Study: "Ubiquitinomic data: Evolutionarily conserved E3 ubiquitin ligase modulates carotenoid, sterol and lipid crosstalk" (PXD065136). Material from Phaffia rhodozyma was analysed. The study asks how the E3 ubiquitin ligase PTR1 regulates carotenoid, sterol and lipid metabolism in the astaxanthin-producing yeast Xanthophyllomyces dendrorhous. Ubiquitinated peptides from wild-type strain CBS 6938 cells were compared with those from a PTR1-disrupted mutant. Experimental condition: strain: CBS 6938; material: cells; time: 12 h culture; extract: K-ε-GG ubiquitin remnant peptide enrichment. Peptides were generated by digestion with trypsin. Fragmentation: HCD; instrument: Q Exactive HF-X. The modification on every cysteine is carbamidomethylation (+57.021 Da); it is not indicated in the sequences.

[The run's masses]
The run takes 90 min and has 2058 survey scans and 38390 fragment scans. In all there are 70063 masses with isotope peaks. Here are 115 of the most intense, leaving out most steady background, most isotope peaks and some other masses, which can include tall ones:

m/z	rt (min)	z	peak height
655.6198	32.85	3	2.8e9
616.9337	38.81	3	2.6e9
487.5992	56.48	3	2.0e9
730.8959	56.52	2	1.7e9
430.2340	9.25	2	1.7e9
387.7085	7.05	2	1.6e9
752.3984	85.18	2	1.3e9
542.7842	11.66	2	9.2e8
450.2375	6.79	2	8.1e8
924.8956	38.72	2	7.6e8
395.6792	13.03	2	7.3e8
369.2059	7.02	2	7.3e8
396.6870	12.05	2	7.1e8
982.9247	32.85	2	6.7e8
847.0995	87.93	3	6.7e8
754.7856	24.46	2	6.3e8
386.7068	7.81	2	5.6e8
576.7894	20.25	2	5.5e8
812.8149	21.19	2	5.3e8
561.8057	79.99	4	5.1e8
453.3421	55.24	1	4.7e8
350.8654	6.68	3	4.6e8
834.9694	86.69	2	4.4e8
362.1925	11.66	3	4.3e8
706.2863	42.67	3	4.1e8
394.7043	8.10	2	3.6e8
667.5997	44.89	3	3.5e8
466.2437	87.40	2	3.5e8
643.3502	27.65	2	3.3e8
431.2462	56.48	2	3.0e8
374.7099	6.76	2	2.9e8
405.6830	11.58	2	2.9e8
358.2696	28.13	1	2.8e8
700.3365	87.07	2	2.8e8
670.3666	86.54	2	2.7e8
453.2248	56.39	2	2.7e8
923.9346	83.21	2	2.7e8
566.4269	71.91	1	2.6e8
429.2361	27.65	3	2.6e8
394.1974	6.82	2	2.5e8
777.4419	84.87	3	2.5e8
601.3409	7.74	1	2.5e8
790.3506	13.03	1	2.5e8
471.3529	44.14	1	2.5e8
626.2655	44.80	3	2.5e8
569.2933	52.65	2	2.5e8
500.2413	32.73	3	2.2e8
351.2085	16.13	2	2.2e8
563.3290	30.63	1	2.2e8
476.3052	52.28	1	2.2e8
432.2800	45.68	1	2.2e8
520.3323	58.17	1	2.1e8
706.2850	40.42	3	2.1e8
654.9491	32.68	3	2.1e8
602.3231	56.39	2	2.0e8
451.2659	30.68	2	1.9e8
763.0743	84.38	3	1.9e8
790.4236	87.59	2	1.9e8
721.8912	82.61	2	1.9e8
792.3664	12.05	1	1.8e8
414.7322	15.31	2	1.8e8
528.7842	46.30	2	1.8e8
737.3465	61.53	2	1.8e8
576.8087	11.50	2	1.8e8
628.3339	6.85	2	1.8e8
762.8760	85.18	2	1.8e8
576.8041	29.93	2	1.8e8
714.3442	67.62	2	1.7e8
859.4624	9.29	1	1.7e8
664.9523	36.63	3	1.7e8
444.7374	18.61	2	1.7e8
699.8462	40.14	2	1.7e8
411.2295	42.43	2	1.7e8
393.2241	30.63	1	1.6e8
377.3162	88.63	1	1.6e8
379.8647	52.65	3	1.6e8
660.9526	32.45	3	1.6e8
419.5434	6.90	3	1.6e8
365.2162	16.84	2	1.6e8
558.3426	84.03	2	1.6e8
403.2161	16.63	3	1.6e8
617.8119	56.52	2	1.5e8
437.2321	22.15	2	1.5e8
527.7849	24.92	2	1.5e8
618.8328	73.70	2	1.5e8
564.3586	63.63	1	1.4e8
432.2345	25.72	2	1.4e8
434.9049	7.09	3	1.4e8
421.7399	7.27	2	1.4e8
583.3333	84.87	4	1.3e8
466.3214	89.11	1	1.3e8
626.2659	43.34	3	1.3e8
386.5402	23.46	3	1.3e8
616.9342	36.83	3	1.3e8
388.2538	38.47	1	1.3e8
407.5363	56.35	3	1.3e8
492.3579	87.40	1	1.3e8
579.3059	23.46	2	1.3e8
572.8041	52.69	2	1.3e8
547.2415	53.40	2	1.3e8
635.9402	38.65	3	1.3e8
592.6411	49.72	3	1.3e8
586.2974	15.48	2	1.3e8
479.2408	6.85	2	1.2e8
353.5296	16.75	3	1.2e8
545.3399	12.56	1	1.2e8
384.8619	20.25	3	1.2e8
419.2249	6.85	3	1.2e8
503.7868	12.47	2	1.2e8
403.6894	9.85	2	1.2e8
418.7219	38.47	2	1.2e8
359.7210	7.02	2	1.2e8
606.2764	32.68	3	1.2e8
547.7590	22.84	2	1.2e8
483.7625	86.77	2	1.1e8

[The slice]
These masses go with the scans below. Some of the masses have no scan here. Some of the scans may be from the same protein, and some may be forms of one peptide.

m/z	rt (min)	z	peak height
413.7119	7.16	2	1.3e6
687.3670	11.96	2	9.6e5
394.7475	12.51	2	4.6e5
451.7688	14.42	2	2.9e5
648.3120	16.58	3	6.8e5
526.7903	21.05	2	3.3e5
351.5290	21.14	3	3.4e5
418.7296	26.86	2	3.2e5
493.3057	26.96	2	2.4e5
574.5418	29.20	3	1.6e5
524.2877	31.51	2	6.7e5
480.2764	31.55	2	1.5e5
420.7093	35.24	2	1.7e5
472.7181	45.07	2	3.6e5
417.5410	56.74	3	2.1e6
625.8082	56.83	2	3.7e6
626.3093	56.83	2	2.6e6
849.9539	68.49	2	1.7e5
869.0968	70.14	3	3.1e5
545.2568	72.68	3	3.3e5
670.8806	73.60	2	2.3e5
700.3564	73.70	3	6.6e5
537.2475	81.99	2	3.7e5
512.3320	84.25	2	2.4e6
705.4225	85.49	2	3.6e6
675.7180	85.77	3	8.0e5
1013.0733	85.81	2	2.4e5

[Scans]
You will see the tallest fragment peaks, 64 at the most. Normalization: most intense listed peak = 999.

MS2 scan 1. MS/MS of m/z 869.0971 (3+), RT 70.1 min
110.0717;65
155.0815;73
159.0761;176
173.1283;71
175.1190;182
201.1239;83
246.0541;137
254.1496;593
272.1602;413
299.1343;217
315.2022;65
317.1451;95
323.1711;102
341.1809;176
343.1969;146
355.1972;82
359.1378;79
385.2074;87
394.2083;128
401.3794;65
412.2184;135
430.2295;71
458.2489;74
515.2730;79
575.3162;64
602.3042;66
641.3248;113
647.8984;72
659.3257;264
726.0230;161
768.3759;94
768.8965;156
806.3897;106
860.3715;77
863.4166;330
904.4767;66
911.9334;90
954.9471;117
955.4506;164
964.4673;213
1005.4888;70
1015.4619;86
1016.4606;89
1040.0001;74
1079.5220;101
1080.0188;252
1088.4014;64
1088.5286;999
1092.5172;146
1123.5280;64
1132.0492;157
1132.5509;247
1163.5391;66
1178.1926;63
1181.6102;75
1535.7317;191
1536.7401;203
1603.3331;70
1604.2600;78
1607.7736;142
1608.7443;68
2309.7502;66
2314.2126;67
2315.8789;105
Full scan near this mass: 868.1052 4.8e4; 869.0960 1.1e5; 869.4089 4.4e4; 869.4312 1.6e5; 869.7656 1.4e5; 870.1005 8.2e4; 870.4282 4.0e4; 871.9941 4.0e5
Sequence: ASIASPGLSTNAGGSK(gg)QTGFGSGPWR
Confidence: very strong, 99%
Runners-up: none in contention
From: Predicted membrane protein (A0A0F7SMK0, Phaffia rhodozyma)
Interpreted peaks: 155.0815 (int. PG); 159.0761 (b2); 173.1283 (int. SI-CO); 175.1190 (y1); 201.1239 (int. SI); 254.1496 (b3-H2O); 272.1602 (b3); 299.1343 (int. GSGP); 315.2022 (a4); 343.1969 (b4); 355.1972 (int. SPGL); 412.2184 (b5-H2O); 430.2295 (b5); 458.2489 (y3); 515.2730 (y4); 602.3042 (y5); 659.3257 (y6); 768.3759 (y14^2); 806.3897 (y7); 863.4166 (y8); 954.9471 (y18^2); 955.4506 (y18^2 isotope); 964.4673 (y9); 1040.0001 (y20^2); 1079.5220 (y21-H2O^2); 1080.0188 (y21-NH3^2); 1088.5286 (y21^2); 1092.5172 (y10); 1123.5280 (y22-NH3^2); 1132.0492 (y22^2); 1132.5509 (y22^2 isotope); 1535.7317 (y14); 1536.7401 (y14 isotope)

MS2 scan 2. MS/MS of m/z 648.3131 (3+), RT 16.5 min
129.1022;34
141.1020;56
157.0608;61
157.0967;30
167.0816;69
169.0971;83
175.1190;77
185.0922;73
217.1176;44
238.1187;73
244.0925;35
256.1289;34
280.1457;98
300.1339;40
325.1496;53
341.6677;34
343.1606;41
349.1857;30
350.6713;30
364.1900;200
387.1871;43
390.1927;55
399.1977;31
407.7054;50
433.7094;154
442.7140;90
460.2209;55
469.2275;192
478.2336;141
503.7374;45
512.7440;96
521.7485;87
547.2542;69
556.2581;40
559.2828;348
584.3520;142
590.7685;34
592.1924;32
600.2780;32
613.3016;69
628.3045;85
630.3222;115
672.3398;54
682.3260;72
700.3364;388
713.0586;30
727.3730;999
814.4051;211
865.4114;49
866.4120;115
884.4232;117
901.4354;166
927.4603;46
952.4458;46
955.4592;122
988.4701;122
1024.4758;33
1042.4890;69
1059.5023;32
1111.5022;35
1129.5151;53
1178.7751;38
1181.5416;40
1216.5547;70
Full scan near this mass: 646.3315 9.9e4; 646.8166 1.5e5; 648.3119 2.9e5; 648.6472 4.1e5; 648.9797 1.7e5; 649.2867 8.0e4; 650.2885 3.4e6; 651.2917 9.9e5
Sequence: RPGAGSSSPSASSSPAPTGER
Confidence: very strong, 99%
Runners-up: none in contention
From: Eukaryotic translation initiation factor 3 subunit A (TIF32, A0A0F7SLV8, Phaffia rhodozyma)
Interpreted peaks: 141.1020 (int. PA-CO); 157.0967 (int. SP-CO); 167.0816 (int. SP-H2O); 169.0971 (int. PA); 175.1190 (y1); 185.0922 (int. SP); 238.1187 (int. PSA-H2O); 256.1289 (int. PSA); 280.1457 (y5^2); 341.6677 (b8-H2O^2); 343.1606 (int. SPSA); 350.6713 (b8^2); 364.1900 (y7^2); 390.1927 (b9-H2O^2); 399.1977 (b9^2); 407.7054 (y8^2); 433.7094 (b10-H2O^2); 442.7140 (b10^2); 469.2275 (b11-H2O^2); 478.2336 (b11^2); 512.7440 (b12-H2O^2); 521.7485 (b12^2); 556.2581 (b13-H2O^2); 559.2828 (y5); 613.3016 (b7); 630.3222 (y6); 672.3398 (a8); 682.3260 (b8-H2O); 700.3364 (b8); 727.3730 (y7); 814.4051 (y8); 866.4120 (b10-H2O); 884.4232 (b10); 901.4354 (y9); 927.4603 (a11); 955.4592 (b11); 988.4701 (y10); 1024.4758 (b12-H2O); 1042.4890 (b12); 1059.5023 (y11); 1111.5022 (b13-H2O); 1129.5151 (b13); 1216.5547 (b14)

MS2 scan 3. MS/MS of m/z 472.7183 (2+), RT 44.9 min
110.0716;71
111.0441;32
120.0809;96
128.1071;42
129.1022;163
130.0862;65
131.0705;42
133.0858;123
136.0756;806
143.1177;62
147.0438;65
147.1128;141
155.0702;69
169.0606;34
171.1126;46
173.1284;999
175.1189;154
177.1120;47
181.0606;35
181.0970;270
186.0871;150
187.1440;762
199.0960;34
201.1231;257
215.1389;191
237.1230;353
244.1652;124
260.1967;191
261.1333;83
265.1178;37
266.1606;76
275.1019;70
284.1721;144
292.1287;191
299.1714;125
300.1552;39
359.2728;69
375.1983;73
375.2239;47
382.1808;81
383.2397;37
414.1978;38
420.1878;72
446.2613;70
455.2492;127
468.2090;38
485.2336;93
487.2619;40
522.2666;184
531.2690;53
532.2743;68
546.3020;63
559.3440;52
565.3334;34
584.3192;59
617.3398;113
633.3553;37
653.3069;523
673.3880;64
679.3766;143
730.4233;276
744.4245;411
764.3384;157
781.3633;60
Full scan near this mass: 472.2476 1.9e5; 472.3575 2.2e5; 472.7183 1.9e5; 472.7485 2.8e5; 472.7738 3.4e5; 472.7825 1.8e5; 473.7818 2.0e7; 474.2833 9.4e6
Sequence: YQMFAER
Confidence: very strong, 99%
Runners-up: none in contention
From: Eukaryotic translation initiation factor 3 subunit A (TIF32, A0A0F7SLV8, Phaffia rhodozyma)
Interpreted peaks: 120.0809 (immonium F); 136.0756 (immonium Y); 175.1189 (y1); 275.1019 (b2-NH3); 292.1287 (b2); 375.1983 (y3); 382.1808 (y6-H2O^2); 522.2666 (y4); 653.3069 (y5); 764.3384 (y6-NH3); 781.3633 (y6)
Probable co-eluting peptide: TVANIADIK, 2+, precursor 472.77. Ions: 147.1128 (y1); 201.1231 (b2); 260.1967 (y2); 375.2239 (y3); 446.2613 (y4); 559.3440 (y5); 673.3880 (y6); 744.4245 (y7)

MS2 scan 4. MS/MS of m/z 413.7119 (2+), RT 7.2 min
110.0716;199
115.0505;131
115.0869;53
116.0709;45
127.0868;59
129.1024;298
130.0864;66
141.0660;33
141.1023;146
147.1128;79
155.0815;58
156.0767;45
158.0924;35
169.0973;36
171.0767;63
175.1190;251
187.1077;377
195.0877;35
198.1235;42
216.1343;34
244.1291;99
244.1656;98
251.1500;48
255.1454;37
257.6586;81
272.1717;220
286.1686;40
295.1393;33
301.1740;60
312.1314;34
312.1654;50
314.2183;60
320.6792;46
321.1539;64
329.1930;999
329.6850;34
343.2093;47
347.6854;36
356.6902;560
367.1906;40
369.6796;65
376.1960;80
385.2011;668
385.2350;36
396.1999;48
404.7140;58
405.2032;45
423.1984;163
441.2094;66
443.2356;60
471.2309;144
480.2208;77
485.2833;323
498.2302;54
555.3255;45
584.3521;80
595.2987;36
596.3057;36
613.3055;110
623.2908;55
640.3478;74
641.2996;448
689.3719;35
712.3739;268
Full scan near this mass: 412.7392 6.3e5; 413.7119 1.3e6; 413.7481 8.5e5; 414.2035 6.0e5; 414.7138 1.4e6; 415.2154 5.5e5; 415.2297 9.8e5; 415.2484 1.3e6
Sequence: QSPANGPR
Confidence: weak, 55%
Runners-up: none of these (weak, 45%)
From: Predicted membrane protein (A0A0F7SMK0, Phaffia rhodozyma), if the peptide is right
Interpreted peaks: 158.0924 (y1-NH3); 175.1190 (y1); 255.1454 (y2-NH3); 272.1717 (y2); 295.1393 (b3-H2O); 312.1654 (y3-NH3); 329.1930 (y3); 443.2356 (y4); 480.2208 (b5-H2O); 498.2302 (b5)

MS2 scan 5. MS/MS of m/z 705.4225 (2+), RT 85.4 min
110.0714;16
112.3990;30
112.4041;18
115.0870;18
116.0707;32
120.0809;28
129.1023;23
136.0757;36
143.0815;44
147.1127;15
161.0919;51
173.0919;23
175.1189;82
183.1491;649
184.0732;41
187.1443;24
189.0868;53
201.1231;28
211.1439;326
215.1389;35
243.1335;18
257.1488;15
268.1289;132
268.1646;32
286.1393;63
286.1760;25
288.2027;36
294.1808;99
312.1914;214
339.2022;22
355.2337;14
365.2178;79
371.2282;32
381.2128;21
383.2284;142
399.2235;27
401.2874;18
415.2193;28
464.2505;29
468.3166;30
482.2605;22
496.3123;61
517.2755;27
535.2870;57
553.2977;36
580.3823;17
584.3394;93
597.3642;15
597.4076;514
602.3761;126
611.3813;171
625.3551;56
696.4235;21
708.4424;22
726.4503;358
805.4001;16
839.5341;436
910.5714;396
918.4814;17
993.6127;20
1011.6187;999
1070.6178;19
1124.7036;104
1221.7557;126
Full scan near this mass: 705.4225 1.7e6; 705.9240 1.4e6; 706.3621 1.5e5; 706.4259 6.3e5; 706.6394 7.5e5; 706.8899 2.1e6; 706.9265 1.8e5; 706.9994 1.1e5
Sequence: STPITALEPVIIR
Confidence: very strong, 99%
Runners-up: none in contention
From: Eukaryotic translation initiation factor 3 subunit A (TIF32, A0A0F7SLV8, Phaffia rhodozyma)
Interpreted peaks: 161.0919 (a2); 173.0919 (int. TA); 175.1189 (y1); 183.1491 (int. PI-CO); 187.1443 (int. IT-CO); 189.0868 (b2); 211.1439 (int. PI); 215.1389 (int. IT); 243.1335 (int. LE); 268.1289 (b3-H2O); 268.1646 (int. ITA-H2O); 286.1393 (b3); 286.1760 (int. ITA); 288.2027 (y2); 294.1808 (int. TPI-H2O); 312.1914 (int. TPI); 371.2282 (a4); 381.2128 (b4-H2O); 383.2284 (int. PITA); 399.2235 (b4); 401.2874 (y3); 415.2193 (int. TALE); 482.2605 (b5-H2O); 496.3123 (int. PITAL); 553.2977 (b6-H2O); 580.3823 (y5-NH3); 597.4076 (y5); 602.3761 (y11-H2O^2); 611.3813 (y11^2); 625.3551 (int. PITALE); 708.4424 (y6-H2O); 726.4503 (y6); 839.5341 (y7); 910.5714 (y8); 993.6127 (y9-H2O); 1011.6187 (y9); 1124.7036 (y10); 1221.7557 (y11)

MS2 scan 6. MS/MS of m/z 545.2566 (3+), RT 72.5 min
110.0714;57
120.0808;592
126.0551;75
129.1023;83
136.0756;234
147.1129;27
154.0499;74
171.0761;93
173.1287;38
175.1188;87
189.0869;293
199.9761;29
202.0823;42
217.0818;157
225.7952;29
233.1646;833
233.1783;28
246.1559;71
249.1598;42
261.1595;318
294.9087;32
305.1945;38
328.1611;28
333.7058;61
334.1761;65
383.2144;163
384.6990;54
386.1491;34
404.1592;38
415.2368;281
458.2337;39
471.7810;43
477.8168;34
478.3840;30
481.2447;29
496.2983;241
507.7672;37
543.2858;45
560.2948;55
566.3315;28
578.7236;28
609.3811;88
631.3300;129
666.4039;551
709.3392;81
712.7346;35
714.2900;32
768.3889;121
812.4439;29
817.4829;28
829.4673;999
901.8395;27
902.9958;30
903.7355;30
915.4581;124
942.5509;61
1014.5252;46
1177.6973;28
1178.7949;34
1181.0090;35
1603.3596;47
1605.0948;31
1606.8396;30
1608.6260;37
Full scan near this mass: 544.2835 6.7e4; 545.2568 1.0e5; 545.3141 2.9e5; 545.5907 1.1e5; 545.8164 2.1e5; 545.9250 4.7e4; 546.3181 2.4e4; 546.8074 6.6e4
Sequence: SEGGSMAVFHAAAWGR
Confidence: very strong, 99%
Runners-up: none in contention
From: Eukaryotic translation initiation factor 3 subunit A (TIF32, A0A0F7SLV8, Phaffia rhodozyma)
Interpreted peaks: 110.0714 (immonium H); 120.0808 (immonium F); 175.1188 (y1); 189.0869 (a2); 202.0823 (int. GGS); 217.0818 (b2); 384.6990 (y7^2); 458.2337 (y8^2); 507.7672 (y9^2); 543.2858 (y10^2); 560.2948 (y5); 631.3300 (y6); 709.3392 (y14^2); 768.3889 (y7); 915.4581 (y8); 1014.5252 (y9)

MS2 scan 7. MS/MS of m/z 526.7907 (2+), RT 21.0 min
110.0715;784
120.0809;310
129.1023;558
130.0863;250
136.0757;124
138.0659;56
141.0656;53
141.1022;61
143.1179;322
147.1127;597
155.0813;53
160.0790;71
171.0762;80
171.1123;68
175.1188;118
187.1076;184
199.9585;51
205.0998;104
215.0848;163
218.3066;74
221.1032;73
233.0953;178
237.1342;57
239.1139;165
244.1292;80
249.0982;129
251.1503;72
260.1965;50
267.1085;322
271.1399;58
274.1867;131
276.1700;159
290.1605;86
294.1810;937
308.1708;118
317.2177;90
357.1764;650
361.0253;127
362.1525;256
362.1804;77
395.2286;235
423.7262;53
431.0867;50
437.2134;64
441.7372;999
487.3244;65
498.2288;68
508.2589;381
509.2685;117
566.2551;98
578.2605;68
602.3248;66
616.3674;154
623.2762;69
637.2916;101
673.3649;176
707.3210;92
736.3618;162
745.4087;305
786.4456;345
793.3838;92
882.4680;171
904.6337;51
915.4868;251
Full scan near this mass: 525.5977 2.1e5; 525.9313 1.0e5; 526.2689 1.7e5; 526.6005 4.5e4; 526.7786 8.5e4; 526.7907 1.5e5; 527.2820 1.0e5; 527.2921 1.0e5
Sequence: AVHEEAVGLK
Confidence: very strong, 99%
Runners-up: none in contention
From: Eukaryotic translation initiation factor 3 subunit A (TIF32, A0A0F7SLV8, Phaffia rhodozyma)
Interpreted peaks: 110.0715 (immonium H); 129.1023 (y1-H2O); 130.0863 (y1-NH3); 143.1179 (a2); 147.1127 (y1); 171.1123 (b2); 260.1965 (y2); 290.1605 (b3-H2O); 308.1708 (b3); 317.2177 (y3); 357.1764 (int. EAVG); 437.2134 (b4); 441.7372 (y8^2); 487.3244 (y5); 566.2551 (b5); 616.3674 (y6); 637.2916 (b6); 736.3618 (b7); 745.4087 (y7); 793.3838 (b8); 882.4680 (y8)

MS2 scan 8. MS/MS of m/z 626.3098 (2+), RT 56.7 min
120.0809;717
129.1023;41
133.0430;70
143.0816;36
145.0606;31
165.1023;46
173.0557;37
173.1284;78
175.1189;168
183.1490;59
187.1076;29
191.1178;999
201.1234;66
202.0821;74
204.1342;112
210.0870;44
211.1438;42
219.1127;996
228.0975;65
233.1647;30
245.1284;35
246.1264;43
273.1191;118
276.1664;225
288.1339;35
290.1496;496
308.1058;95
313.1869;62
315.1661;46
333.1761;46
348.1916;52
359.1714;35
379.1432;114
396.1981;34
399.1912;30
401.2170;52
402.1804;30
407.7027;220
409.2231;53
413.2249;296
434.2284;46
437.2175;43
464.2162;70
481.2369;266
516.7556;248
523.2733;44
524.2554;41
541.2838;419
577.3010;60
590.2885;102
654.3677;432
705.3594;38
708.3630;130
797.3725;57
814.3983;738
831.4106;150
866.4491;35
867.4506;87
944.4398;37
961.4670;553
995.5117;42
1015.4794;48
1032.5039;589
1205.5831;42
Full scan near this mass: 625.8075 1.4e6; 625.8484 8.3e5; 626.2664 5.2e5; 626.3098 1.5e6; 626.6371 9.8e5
Sequence: AFAFCIQHTR with an M+1 precursor
Confidence: very strong, 99%
Runners-up: none in contention
From: Eukaryotic translation initiation factor 3 subunit A (TIF32, A0A0F7SLV8, Phaffia rhodozyma)
Interpreted peaks: 120.0809 (immonium F); 133.0430 (immonium C(cam)); 175.1189 (y1); 191.1178 (a2); 219.1127 (b2); 276.1664 (y2); 290.1496 (b3); 308.1058 (int. FC); 379.1432 (int. AFC); 396.1981 (y3-NH3); 399.1912 (y6-NH3^2); 402.1804 (int. CIQ); 407.7027 (y6^2); 409.2231 (a4); 413.2249 (y3); 437.2175 (b4); 481.2369 (y7^2); 516.7556 (y8^2); 523.2733 (y4-H2O); 524.2554 (y4-NH3); 541.2838 (y4); 590.2885 (y9^2); 654.3677 (y5); 797.3725 (y6-NH3); 814.3983 (y6); 944.4398 (y7-NH3); 961.4670 (y7); 1015.4794 (y8-NH3); 1032.5039 (y8)

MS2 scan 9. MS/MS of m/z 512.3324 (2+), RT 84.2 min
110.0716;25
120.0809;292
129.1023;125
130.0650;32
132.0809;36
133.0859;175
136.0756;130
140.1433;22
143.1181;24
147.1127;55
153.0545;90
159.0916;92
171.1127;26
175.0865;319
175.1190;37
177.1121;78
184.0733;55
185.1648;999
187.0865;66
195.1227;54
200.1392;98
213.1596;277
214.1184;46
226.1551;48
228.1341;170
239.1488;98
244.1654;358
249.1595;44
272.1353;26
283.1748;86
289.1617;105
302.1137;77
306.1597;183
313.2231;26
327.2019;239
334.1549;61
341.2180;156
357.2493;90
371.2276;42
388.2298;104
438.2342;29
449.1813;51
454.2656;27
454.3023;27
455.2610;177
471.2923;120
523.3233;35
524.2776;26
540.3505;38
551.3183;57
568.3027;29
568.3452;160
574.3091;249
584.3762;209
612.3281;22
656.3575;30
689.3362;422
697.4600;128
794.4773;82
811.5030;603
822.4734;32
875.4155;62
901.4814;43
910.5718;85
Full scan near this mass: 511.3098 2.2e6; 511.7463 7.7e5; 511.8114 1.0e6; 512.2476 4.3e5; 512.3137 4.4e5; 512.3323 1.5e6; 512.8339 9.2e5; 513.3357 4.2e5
Sequence: LVNLLNLPK
Confidence: very strong, 99%
Runners-up: none in contention
From: Eukaryotic translation initiation factor 3 subunit A (TIF32, A0A0F7SLV8, Phaffia rhodozyma)
Interpreted peaks: 129.1023 (y1-H2O); 147.1127 (y1); 185.1648 (a2); 200.1392 (int. NL-CO); 213.1596 (b2); 214.1184 (int. VN); 226.1551 (y2-H2O); 228.1341 (int. NL); 244.1654 (y2); 327.2019 (b3); 341.2180 (int. NLL); 357.2493 (y3); 454.2656 (y4-NH3); 454.3023 (int. LLNL); 455.2610 (int. NLLN); 471.2923 (y4); 584.3762 (y5); 697.4600 (y6); 794.4773 (y7-NH3); 811.5030 (y7); 910.5718 (y8)
Probable co-eluting peptide: FWDWVGGR, 2+, precursor 511.75. Ions: 175.1190 (y1); 289.1617 (y3); 334.1549 (b2); 388.2298 (y4); 449.1813 (b3); 574.3091 (y5); 689.3362 (y6); 875.4155 (y7)

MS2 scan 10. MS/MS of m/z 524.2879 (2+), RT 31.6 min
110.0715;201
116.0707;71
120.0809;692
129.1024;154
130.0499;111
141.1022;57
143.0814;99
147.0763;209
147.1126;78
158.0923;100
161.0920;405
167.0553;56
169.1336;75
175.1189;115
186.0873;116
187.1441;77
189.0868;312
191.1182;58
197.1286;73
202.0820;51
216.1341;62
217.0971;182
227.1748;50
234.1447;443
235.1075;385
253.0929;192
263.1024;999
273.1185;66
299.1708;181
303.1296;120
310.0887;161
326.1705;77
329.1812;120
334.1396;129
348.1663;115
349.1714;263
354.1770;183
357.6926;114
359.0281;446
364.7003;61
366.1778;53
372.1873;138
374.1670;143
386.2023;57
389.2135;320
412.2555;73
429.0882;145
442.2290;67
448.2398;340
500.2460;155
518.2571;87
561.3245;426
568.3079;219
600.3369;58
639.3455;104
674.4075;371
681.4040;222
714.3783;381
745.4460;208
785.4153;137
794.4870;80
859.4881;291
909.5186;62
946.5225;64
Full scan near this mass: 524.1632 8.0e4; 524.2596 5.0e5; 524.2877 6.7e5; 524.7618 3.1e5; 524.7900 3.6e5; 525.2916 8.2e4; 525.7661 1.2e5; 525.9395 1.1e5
Sequence: TSNALIVDSK
Confidence: very strong, 99%
Runners-up: none in contention
From: Eukaryotic translation initiation factor 3 subunit A (TIF32, A0A0F7SLV8, Phaffia rhodozyma)
Interpreted peaks: 129.1024 (y1-H2O); 147.1126 (y1); 161.0920 (a2); 189.0868 (b2); 216.1341 (y2-H2O); 234.1447 (y2); 273.1185 (int. SNA); 299.1708 (int. NAL); 303.1296 (b3); 349.1714 (y3); 374.1670 (b4); 386.2023 (int. SNAL); 412.2555 (int. NALI); 448.2398 (y4); 561.3245 (y5); 600.3369 (b6); 674.4075 (y6); 745.4460 (y7); 859.4881 (y8); 946.5225 (y9)

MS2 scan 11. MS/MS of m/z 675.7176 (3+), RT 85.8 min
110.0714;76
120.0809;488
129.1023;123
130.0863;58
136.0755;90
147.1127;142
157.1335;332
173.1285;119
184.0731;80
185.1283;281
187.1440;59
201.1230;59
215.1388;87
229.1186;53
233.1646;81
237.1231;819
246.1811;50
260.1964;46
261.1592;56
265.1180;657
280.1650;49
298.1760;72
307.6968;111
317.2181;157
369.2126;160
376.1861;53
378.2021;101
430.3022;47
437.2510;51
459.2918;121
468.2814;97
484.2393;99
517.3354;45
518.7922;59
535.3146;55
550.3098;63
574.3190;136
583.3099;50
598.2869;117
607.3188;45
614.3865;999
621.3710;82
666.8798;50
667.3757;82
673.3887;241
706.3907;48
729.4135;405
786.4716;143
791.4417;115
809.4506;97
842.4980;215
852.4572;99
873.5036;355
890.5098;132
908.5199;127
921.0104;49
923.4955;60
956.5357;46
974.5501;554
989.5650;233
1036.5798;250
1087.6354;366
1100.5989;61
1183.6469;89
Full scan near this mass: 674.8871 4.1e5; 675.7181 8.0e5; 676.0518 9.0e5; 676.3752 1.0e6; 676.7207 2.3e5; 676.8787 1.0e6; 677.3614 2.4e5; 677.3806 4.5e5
Sequence: LASVLHSTVQFLDPSIAVK
Confidence: very strong, 99%
Runners-up: none in contention
From: Eukaryotic translation initiation factor 3 subunit A (TIF32, A0A0F7SLV8, Phaffia rhodozyma)
Interpreted peaks: 110.0714 (immonium H); 120.0809 (immonium F); 129.1023 (y1-H2O); 130.0863 (y1-NH3); 147.1127 (y1); 157.1335 (a2); 173.1285 (int. TV-CO); 185.1283 (b2); 201.1230 (int. TV); 229.1186 (int. LD); 233.1646 (int. FL-CO); 246.1811 (y2); 261.1592 (int. FL); 280.1650 (int. PSI-H2O); 298.1760 (int. PSI); 307.6968 (y6^2); 317.2181 (y3); 369.2126 (int. PSIA); 376.1861 (int. FLD); 430.3022 (y4); 437.2510 (int. SVLH); 468.2814 (int. PSIAV); 517.3354 (y5); 518.7922 (b10^2); 550.3098 (y10-H2O^2); 614.3865 (y6); 621.3710 (b6); 729.4135 (y7); 791.4417 (b8-H2O); 809.4506 (b8); 842.4980 (y8); 890.5098 (b9-H2O); 908.5199 (b9); 921.0104 (y17^2); 956.5357 (y18^2); 989.5650 (y9); 1036.5798 (b10); 1100.5989 (y10-NH3); 1183.6469 (b11)
Probable co-eluting peptide: TYLTSLVDAQLK, 2+, precursor 676.38. Ions: 260.1964 (y2); 265.1180 (b2); 378.2021 (b3); 459.2918 (y4); 574.3190 (y5); 673.3887 (y6); 786.4716 (y7); 873.5036 (y8); 974.5501 (y9); 1087.6354 (y10)

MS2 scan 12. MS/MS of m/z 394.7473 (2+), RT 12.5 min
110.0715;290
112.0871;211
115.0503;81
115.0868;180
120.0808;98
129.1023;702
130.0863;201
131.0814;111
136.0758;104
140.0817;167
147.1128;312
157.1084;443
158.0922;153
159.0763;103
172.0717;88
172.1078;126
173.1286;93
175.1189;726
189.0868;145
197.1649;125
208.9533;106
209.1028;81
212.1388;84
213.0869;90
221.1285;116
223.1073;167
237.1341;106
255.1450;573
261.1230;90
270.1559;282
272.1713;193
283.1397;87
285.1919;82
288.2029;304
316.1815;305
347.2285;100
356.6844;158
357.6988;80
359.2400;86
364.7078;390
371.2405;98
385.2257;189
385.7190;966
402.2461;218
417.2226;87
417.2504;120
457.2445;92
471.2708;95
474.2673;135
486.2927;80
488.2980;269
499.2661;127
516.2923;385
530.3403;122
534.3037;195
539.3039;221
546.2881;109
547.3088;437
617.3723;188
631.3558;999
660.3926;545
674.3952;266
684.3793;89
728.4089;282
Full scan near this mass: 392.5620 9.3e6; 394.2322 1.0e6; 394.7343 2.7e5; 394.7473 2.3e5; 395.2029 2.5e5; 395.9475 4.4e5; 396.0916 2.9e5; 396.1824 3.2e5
Sequence: KLAESLK
Confidence: moderate, 65%
Runners-up: KLAEISK (very weak, 20%)
From: Eukaryotic translation initiation factor 3 subunit A (TIF32, A0A0F7SLV8, Phaffia rhodozyma), if the peptide is right
Interpreted peaks for the first candidate: 129.1023 (y1-H2O); 130.0863 (y1-NH3); 147.1128 (y1); 347.2285 (y3); 547.3088 (y5); 660.3926 (y6)

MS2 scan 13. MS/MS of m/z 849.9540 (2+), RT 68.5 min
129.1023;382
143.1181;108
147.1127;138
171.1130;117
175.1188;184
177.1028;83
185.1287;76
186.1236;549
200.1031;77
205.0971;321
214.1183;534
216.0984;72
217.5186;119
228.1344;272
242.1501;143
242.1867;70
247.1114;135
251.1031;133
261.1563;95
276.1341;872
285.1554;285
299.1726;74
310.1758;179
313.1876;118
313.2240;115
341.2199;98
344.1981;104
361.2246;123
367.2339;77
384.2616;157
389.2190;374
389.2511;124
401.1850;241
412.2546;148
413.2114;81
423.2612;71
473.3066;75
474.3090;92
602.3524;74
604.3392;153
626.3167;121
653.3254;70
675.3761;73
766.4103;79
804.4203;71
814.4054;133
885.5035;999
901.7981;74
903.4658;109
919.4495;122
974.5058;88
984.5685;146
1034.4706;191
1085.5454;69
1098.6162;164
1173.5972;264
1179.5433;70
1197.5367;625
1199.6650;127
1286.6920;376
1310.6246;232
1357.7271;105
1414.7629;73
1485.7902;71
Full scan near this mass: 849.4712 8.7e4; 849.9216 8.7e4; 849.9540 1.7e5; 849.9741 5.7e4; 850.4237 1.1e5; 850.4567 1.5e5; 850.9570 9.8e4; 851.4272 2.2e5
Sequence: NVAQSTNVPSVENVIK
Confidence: very strong, 99%
Runners-up: none in contention
From: Eukaryotic translation initiation factor 3 subunit A (TIF32, A0A0F7SLV8, Phaffia rhodozyma)
Interpreted peaks: 129.1023 (y1-H2O); 147.1127 (y1); 186.1236 (a2); 214.1183 (b2); 242.1867 (y2-H2O); 285.1554 (b3); 299.1726 (int. VAQ); 413.2114 (b4); 473.3066 (y4); 602.3524 (y5); 626.3167 (int. PSVENV); 814.4054 (b8); 885.5035 (y8); 984.5685 (y9); 1098.6162 (y10); 1199.6650 (y11); 1286.6920 (y12); 1414.7629 (y13); 1485.7902 (y14)

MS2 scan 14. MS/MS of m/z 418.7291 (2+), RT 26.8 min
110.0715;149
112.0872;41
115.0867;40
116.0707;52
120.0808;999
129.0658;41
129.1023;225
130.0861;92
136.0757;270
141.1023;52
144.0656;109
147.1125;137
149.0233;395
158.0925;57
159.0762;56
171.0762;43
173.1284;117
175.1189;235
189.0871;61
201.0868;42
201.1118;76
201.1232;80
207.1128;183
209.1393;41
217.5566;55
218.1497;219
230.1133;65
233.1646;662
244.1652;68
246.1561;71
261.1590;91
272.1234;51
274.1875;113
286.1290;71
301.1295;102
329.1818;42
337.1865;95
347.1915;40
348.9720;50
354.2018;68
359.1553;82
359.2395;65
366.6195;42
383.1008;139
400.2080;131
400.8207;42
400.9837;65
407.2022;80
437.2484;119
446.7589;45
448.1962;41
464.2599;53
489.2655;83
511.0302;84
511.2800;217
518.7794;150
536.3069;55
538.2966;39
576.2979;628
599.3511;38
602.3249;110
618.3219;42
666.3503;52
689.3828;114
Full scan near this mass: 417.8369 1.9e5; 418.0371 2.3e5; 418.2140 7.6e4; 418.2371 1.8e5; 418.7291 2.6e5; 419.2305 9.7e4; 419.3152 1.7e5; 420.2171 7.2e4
Sequence: FLSAAEAK
Confidence: strong, 90%
Runners-up: none in contention
From: Eukaryotic translation initiation factor 3 subunit A (TIF32, A0A0F7SLV8, Phaffia rhodozyma)
Interpreted peaks: 120.0808 (immonium F); 129.1023 (y1-H2O); 130.0861 (y1-NH3); 147.1125 (y1); 201.1232 (y2-NH3); 218.1497 (y2); 230.1133 (int. SAA); 233.1646 (a2); 261.1590 (b2); 272.1234 (int. AAE); 329.1818 (y3-H2O); 347.1915 (y3); 359.1553 (int. SAAE); 489.2655 (y5); 576.2979 (y6); 689.3828 (y7)

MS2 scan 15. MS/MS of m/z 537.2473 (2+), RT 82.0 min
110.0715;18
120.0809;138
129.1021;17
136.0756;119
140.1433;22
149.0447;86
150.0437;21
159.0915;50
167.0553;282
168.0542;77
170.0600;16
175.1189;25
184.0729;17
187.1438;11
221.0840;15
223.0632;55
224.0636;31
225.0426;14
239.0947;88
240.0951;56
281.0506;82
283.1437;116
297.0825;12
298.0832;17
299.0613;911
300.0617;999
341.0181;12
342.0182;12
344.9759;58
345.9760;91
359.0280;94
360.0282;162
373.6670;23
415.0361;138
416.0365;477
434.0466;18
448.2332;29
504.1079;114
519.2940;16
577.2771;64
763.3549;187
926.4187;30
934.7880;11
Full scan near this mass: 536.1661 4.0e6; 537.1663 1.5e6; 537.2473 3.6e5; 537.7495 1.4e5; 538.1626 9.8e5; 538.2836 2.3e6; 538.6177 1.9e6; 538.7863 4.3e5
Sequence: FYWECLR
Confidence: very strong, 99%
Runners-up: none in contention
From: Eukaryotic translation initiation factor 3 subunit A (TIF32, A0A0F7SLV8, Phaffia rhodozyma)
Interpreted peaks: 120.0809 (immonium F); 136.0756 (immonium Y); 159.0915 (immonium W); 175.1189 (y1); 283.1437 (a2); 373.6670 (y5-NH3^2); 448.2332 (y3); 577.2771 (y4); 763.3549 (y5); 926.4187 (y6)

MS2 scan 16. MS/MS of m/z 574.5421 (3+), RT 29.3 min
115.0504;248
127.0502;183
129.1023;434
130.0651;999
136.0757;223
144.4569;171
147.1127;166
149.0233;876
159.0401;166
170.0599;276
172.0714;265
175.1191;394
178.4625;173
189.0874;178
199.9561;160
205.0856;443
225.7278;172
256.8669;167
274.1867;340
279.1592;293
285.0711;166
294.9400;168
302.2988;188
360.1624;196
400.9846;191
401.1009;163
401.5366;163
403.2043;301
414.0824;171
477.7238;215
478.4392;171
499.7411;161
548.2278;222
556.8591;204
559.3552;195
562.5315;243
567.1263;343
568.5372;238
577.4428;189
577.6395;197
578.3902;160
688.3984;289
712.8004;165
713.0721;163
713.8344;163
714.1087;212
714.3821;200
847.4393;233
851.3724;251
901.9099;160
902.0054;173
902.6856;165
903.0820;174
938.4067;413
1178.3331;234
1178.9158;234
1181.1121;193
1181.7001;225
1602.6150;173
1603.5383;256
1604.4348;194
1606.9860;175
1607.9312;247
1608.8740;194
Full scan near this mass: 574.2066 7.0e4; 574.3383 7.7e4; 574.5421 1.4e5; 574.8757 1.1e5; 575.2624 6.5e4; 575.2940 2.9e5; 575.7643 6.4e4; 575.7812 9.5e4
Sequence: unassigned

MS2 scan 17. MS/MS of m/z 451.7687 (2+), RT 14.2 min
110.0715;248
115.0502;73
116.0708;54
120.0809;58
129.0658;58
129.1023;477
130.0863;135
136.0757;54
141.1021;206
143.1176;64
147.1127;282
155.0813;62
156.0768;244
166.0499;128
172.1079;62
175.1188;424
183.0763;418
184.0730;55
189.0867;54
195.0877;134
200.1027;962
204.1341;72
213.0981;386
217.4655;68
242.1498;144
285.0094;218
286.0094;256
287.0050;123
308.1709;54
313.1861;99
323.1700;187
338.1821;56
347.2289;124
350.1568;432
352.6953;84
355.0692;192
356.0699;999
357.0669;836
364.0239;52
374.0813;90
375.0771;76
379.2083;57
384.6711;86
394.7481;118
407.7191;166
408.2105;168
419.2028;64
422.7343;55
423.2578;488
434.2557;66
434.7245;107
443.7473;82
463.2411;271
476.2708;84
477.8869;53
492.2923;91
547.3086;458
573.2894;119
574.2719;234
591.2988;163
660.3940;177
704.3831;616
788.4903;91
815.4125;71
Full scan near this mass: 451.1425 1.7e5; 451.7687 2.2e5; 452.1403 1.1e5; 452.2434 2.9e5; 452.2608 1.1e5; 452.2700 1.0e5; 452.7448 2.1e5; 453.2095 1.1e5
Sequence: K(gg)LAESLK
Confidence: strong, 90%
Runners-up: none in contention
From: Eukaryotic translation initiation factor 3 subunit A (TIF32, A0A0F7SLV8, Phaffia rhodozyma)
Interpreted peaks: 129.1023 (y1-H2O); 130.0863 (y1-NH3); 147.1127 (y1); 347.2289 (y3); 476.2708 (y4); 547.3086 (y5); 660.3940 (y6)
Probable co-eluting peptide: AQIQIHGH, 2+, precursor 452.24. Ions: 156.0768 (y1); 200.1027 (b2); 213.0981 (y2); 313.1861 (b3); 350.1568 (y3); 463.2411 (y4); 591.2988 (y5); 704.3831 (y6)

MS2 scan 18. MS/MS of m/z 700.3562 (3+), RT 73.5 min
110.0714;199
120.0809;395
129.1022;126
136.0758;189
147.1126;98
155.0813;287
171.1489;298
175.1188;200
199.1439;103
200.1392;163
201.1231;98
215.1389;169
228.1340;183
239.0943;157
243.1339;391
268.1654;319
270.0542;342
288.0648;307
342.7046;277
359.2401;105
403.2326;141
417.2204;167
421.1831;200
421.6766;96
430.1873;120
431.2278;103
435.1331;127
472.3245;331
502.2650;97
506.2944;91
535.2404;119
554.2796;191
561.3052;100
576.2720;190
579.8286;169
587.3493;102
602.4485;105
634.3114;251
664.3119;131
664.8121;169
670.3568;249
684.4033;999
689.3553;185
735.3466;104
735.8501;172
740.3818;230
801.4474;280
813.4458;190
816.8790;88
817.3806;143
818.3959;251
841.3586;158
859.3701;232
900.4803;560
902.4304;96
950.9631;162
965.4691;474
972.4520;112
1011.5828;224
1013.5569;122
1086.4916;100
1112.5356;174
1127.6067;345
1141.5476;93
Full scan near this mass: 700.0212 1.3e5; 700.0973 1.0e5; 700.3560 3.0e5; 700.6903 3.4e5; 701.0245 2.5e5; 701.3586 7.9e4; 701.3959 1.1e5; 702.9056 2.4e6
Sequence: YSHQQNTINLSEPDILAR
Confidence: very strong, 99%
Runners-up: none in contention
From: Eukaryotic translation initiation factor 3 subunit A (TIF32, A0A0F7SLV8, Phaffia rhodozyma)
Interpreted peaks: 110.0714 (immonium H); 136.0758 (immonium Y); 175.1188 (y1); 342.7046 (y6^2); 359.2401 (y3); 421.1831 (b7-H2O^2); 421.6766 (b7-NH3^2); 430.1873 (b7^2); 472.3245 (y4); 535.2404 (b9-NH3^2); 587.3493 (y5); 684.4033 (y6); 813.4458 (y7); 841.3586 (b7-H2O); 859.3701 (b7); 900.4803 (y8); 972.4520 (b8); 1013.5569 (y9); 1086.4916 (b9); 1127.6067 (y10)

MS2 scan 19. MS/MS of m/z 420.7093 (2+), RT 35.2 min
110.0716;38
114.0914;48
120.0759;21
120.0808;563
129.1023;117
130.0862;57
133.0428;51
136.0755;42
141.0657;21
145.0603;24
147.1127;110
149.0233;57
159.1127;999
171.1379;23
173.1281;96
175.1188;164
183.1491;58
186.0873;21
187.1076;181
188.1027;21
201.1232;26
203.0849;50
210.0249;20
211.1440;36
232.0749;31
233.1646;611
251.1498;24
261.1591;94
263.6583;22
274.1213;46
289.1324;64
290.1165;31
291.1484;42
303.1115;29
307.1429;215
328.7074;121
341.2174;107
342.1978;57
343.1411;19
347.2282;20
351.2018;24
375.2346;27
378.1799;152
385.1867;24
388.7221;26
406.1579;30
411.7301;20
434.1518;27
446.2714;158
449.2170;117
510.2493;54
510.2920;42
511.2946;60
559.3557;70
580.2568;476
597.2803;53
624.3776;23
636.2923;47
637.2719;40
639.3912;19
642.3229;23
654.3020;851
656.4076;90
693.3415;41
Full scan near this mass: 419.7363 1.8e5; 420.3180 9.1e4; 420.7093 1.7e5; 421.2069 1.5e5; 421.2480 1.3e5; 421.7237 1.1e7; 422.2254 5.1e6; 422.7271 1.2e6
Sequence: FIMAACK
Confidence: very strong, 99%
Runners-up: none in contention
From: Eukaryotic translation initiation factor 3 subunit A (TIF32, A0A0F7SLV8, Phaffia rhodozyma)
Interpreted peaks: 120.0808 (immonium F); 129.1023 (y1-H2O); 130.0862 (y1-NH3); 133.0428 (immonium C(cam)); 147.1127 (y1); 233.1646 (a2); 261.1591 (b2); 274.1213 (int. MAA); 289.1324 (y2-H2O); 290.1165 (y2-NH3); 303.1115 (int. AAC); 307.1429 (y2); 378.1799 (y3); 434.1518 (int. MAAC); 449.2170 (y4); 580.2568 (y5); 693.3415 (y6)

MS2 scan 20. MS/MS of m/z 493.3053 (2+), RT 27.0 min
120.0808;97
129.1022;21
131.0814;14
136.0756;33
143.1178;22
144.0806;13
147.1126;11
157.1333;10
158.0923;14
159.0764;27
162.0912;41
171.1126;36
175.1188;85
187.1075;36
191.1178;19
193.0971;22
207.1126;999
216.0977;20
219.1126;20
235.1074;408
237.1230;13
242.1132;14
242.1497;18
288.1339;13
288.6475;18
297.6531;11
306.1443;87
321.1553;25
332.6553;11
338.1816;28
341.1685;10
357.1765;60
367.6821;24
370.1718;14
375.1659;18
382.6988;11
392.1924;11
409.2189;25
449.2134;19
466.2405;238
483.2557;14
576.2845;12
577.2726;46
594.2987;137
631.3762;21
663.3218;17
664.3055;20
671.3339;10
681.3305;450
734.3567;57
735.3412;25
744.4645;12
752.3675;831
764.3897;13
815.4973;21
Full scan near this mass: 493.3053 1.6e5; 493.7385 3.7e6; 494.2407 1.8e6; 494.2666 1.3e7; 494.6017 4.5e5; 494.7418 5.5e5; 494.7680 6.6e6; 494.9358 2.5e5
Sequence: VAAIELK(gg)K
Confidence: strong, 90%
Runners-up: none in contention
From: Eukaryotic translation initiation factor 3 subunit A (TIF32, A0A0F7SLV8, Phaffia rhodozyma)
Interpreted peaks: 129.1022 (y1-H2O); 143.1178 (a2); 147.1126 (y1); 171.1126 (b2); 242.1497 (b3); 631.3762 (y4); 744.4645 (y5); 815.4973 (y6)

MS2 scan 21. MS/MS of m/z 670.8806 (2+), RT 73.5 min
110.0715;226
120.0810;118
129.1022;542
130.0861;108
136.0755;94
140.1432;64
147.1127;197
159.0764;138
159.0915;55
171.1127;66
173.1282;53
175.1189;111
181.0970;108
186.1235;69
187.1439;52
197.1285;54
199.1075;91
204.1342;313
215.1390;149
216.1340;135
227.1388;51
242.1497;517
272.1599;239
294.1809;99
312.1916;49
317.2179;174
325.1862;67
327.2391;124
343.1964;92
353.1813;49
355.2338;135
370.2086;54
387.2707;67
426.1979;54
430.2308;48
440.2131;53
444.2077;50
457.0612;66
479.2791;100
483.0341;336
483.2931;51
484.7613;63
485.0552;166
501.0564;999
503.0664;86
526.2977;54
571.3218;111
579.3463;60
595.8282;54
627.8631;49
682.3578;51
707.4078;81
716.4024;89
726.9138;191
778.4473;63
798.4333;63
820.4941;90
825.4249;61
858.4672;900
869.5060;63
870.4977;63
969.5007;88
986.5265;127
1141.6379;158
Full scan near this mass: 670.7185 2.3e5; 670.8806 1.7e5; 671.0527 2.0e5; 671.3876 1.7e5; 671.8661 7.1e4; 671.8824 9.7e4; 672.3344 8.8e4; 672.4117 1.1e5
Sequence: AGLLQPSTADLVR
Confidence: strong, 90%
Runners-up: none in contention
From: Eukaryotic translation initiation factor 3 subunit A (TIF32, A0A0F7SLV8, Phaffia rhodozyma)
Interpreted peaks: 175.1189 (y1); 242.1497 (b3); 327.2391 (a4); 355.2338 (b4); 387.2707 (y3); 483.2931 (b5); 484.7613 (y9-H2O^2); 858.4672 (y8); 969.5007 (y9-NH3); 986.5265 (y9)
Probable co-eluting peptide: TGLASKPTLPSHLQYVLGK, 3+, precursor 670.72. Ions: 147.1127 (y1); 159.0764 (b2); 204.1342 (y2); 272.1599 (b3); 317.2179 (y3); 343.1964 (b4); 430.2308 (b5); 579.3463 (y5); 707.4078 (y6); 820.4941 (y7); 869.5060 (b9); 1141.6379 (y10)

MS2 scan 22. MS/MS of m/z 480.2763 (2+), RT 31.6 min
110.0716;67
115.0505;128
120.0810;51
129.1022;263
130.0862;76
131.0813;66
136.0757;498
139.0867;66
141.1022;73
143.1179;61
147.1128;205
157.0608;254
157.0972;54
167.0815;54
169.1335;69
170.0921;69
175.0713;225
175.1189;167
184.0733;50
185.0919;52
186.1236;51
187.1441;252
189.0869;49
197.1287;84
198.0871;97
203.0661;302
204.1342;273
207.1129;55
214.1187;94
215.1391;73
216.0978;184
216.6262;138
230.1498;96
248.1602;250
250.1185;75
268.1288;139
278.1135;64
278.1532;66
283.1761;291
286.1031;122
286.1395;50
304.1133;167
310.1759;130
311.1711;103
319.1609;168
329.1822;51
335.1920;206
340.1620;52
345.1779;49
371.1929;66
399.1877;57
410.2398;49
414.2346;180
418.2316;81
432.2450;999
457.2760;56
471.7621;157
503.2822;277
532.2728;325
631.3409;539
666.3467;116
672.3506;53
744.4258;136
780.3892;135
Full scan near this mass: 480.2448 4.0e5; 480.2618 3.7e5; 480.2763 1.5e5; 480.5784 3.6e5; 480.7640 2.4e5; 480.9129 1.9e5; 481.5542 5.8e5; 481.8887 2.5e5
Sequence: RLCEIIR
Confidence: weak, 55%
Runners-up: GGIDQRKGK with an M+1 precursor (very weak, 5%); none of these (weak, 40%)
From: Eukaryotic translation initiation factor 3 subunit A (TIF32, A0A0F7SLV8, Phaffia rhodozyma), if the peptide is right
Interpreted peaks for the first candidate: 175.1189 (y1); 471.7621 (p-NH3^2); 672.3506 (b5)
Probable co-eluting peptide: GGTLVNVDGK, 2+, precursor 480.26. Ions: 115.0505 (b2); 147.1128 (y1); 204.1342 (y2); 216.0978 (b3); 319.1609 (y3); 329.1822 (b4); 418.2316 (y4); 532.2728 (y5); 631.3409 (y6); 744.4258 (y7)

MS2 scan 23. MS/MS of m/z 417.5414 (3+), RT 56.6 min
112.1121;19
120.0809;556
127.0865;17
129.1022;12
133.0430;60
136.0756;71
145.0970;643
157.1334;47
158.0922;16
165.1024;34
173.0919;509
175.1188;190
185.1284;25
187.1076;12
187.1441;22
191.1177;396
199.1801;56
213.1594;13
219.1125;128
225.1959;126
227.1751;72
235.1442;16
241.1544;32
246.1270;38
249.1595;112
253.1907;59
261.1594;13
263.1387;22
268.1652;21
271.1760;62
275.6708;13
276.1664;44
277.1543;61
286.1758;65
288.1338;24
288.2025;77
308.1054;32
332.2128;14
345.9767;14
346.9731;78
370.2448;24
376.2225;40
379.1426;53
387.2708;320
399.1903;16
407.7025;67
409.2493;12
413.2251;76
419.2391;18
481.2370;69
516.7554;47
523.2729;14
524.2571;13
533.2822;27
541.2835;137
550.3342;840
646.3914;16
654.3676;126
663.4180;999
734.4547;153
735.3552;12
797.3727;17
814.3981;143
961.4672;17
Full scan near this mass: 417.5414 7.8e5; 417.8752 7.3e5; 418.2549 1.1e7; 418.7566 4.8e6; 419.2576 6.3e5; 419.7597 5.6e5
Sequence: AFAFCIQHTR
Confidence: very strong, 99%
Runners-up: none in contention
From: Eukaryotic translation initiation factor 3 subunit A (TIF32, A0A0F7SLV8, Phaffia rhodozyma)
Interpreted peaks: 120.0809 (immonium F); 133.0430 (immonium C(cam)); 158.0922 (y1-NH3); 175.1188 (y1); 191.1177 (a2); 219.1125 (b2); 276.1664 (y2); 379.1426 (int. AFC); 399.1903 (y6-NH3^2); 407.7025 (y6^2); 413.2251 (y3); 481.2370 (y7^2); 516.7554 (y8^2); 523.2729 (y4-H2O); 524.2571 (y4-NH3); 541.2835 (y4); 654.3676 (y5); 797.3727 (y6-NH3); 814.3981 (y6); 961.4672 (y7)

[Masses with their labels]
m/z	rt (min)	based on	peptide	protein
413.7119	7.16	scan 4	QSPANGPR (uncertain)	Predicted membrane protein (A0A0F7SMK0), if the peptide is right
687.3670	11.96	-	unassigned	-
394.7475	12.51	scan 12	KLAESLK (uncertain)	TIF32, if the peptide is right
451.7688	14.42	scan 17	K(gg)LAESLK	TIF32
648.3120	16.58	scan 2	RPGAGSSSPSASSSPAPTGER	TIF32
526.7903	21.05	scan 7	AVHEEAVGLK	TIF32
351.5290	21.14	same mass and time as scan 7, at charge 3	AVHEEAVGLK	TIF32
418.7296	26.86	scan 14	FLSAAEAK	TIF32
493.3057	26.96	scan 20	VAAIELK(gg)K	TIF32
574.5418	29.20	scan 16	unassigned	-
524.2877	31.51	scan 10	TSNALIVDSK	TIF32
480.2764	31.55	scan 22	RLCEIIR (uncertain)	TIF32, if the peptide is right
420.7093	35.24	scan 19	FIMAACK	TIF32
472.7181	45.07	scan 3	YQMFAER	TIF32
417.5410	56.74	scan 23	AFAFCIQHTR	TIF32
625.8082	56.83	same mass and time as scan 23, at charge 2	AFAFCIQHTR	TIF32
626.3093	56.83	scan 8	AFAFCIQHTR with an M+1 precursor	TIF32
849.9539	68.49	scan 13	NVAQSTNVPSVENVIK	TIF32
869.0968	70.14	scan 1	ASIASPGLSTNAGGSK(gg)QTGFGSGPWR	Predicted membrane protein (A0A0F7SMK0)
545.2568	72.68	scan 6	SEGGSMAVFHAAAWGR	TIF32
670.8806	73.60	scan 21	AGLLQPSTADLVR	TIF32
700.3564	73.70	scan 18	YSHQQNTINLSEPDILAR	TIF32
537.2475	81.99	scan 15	FYWECLR	TIF32
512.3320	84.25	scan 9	LVNLLNLPK	TIF32
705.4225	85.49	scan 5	STPITALEPVIIR	TIF32
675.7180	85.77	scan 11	LASVLHSTVQFLDPSIAVK	TIF32
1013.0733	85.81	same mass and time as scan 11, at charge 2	LASVLHSTVQFLDPSIAVK	TIF32

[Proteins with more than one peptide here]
- Scans 2, 3, 5, 6, 7, 8, 9, 10, 11, 13, 14, 15, 17, 18, 19, 20, 21 and 23: 17 peptides of Eukaryotic translation initiation factor 3 subunit A (TIF32, A0A0F7SLV8, Phaffia rhodozyma). These scans cover residues 43-55, 78-93, 95-102, 161-167, 190-199, 220-237, 296-318, 364-372, 477-483, 520-542, 548-566, 624-631, 659-665, 754-763 and 924-944 of its 1020 residues. Scans 12 and 22 may belong here too.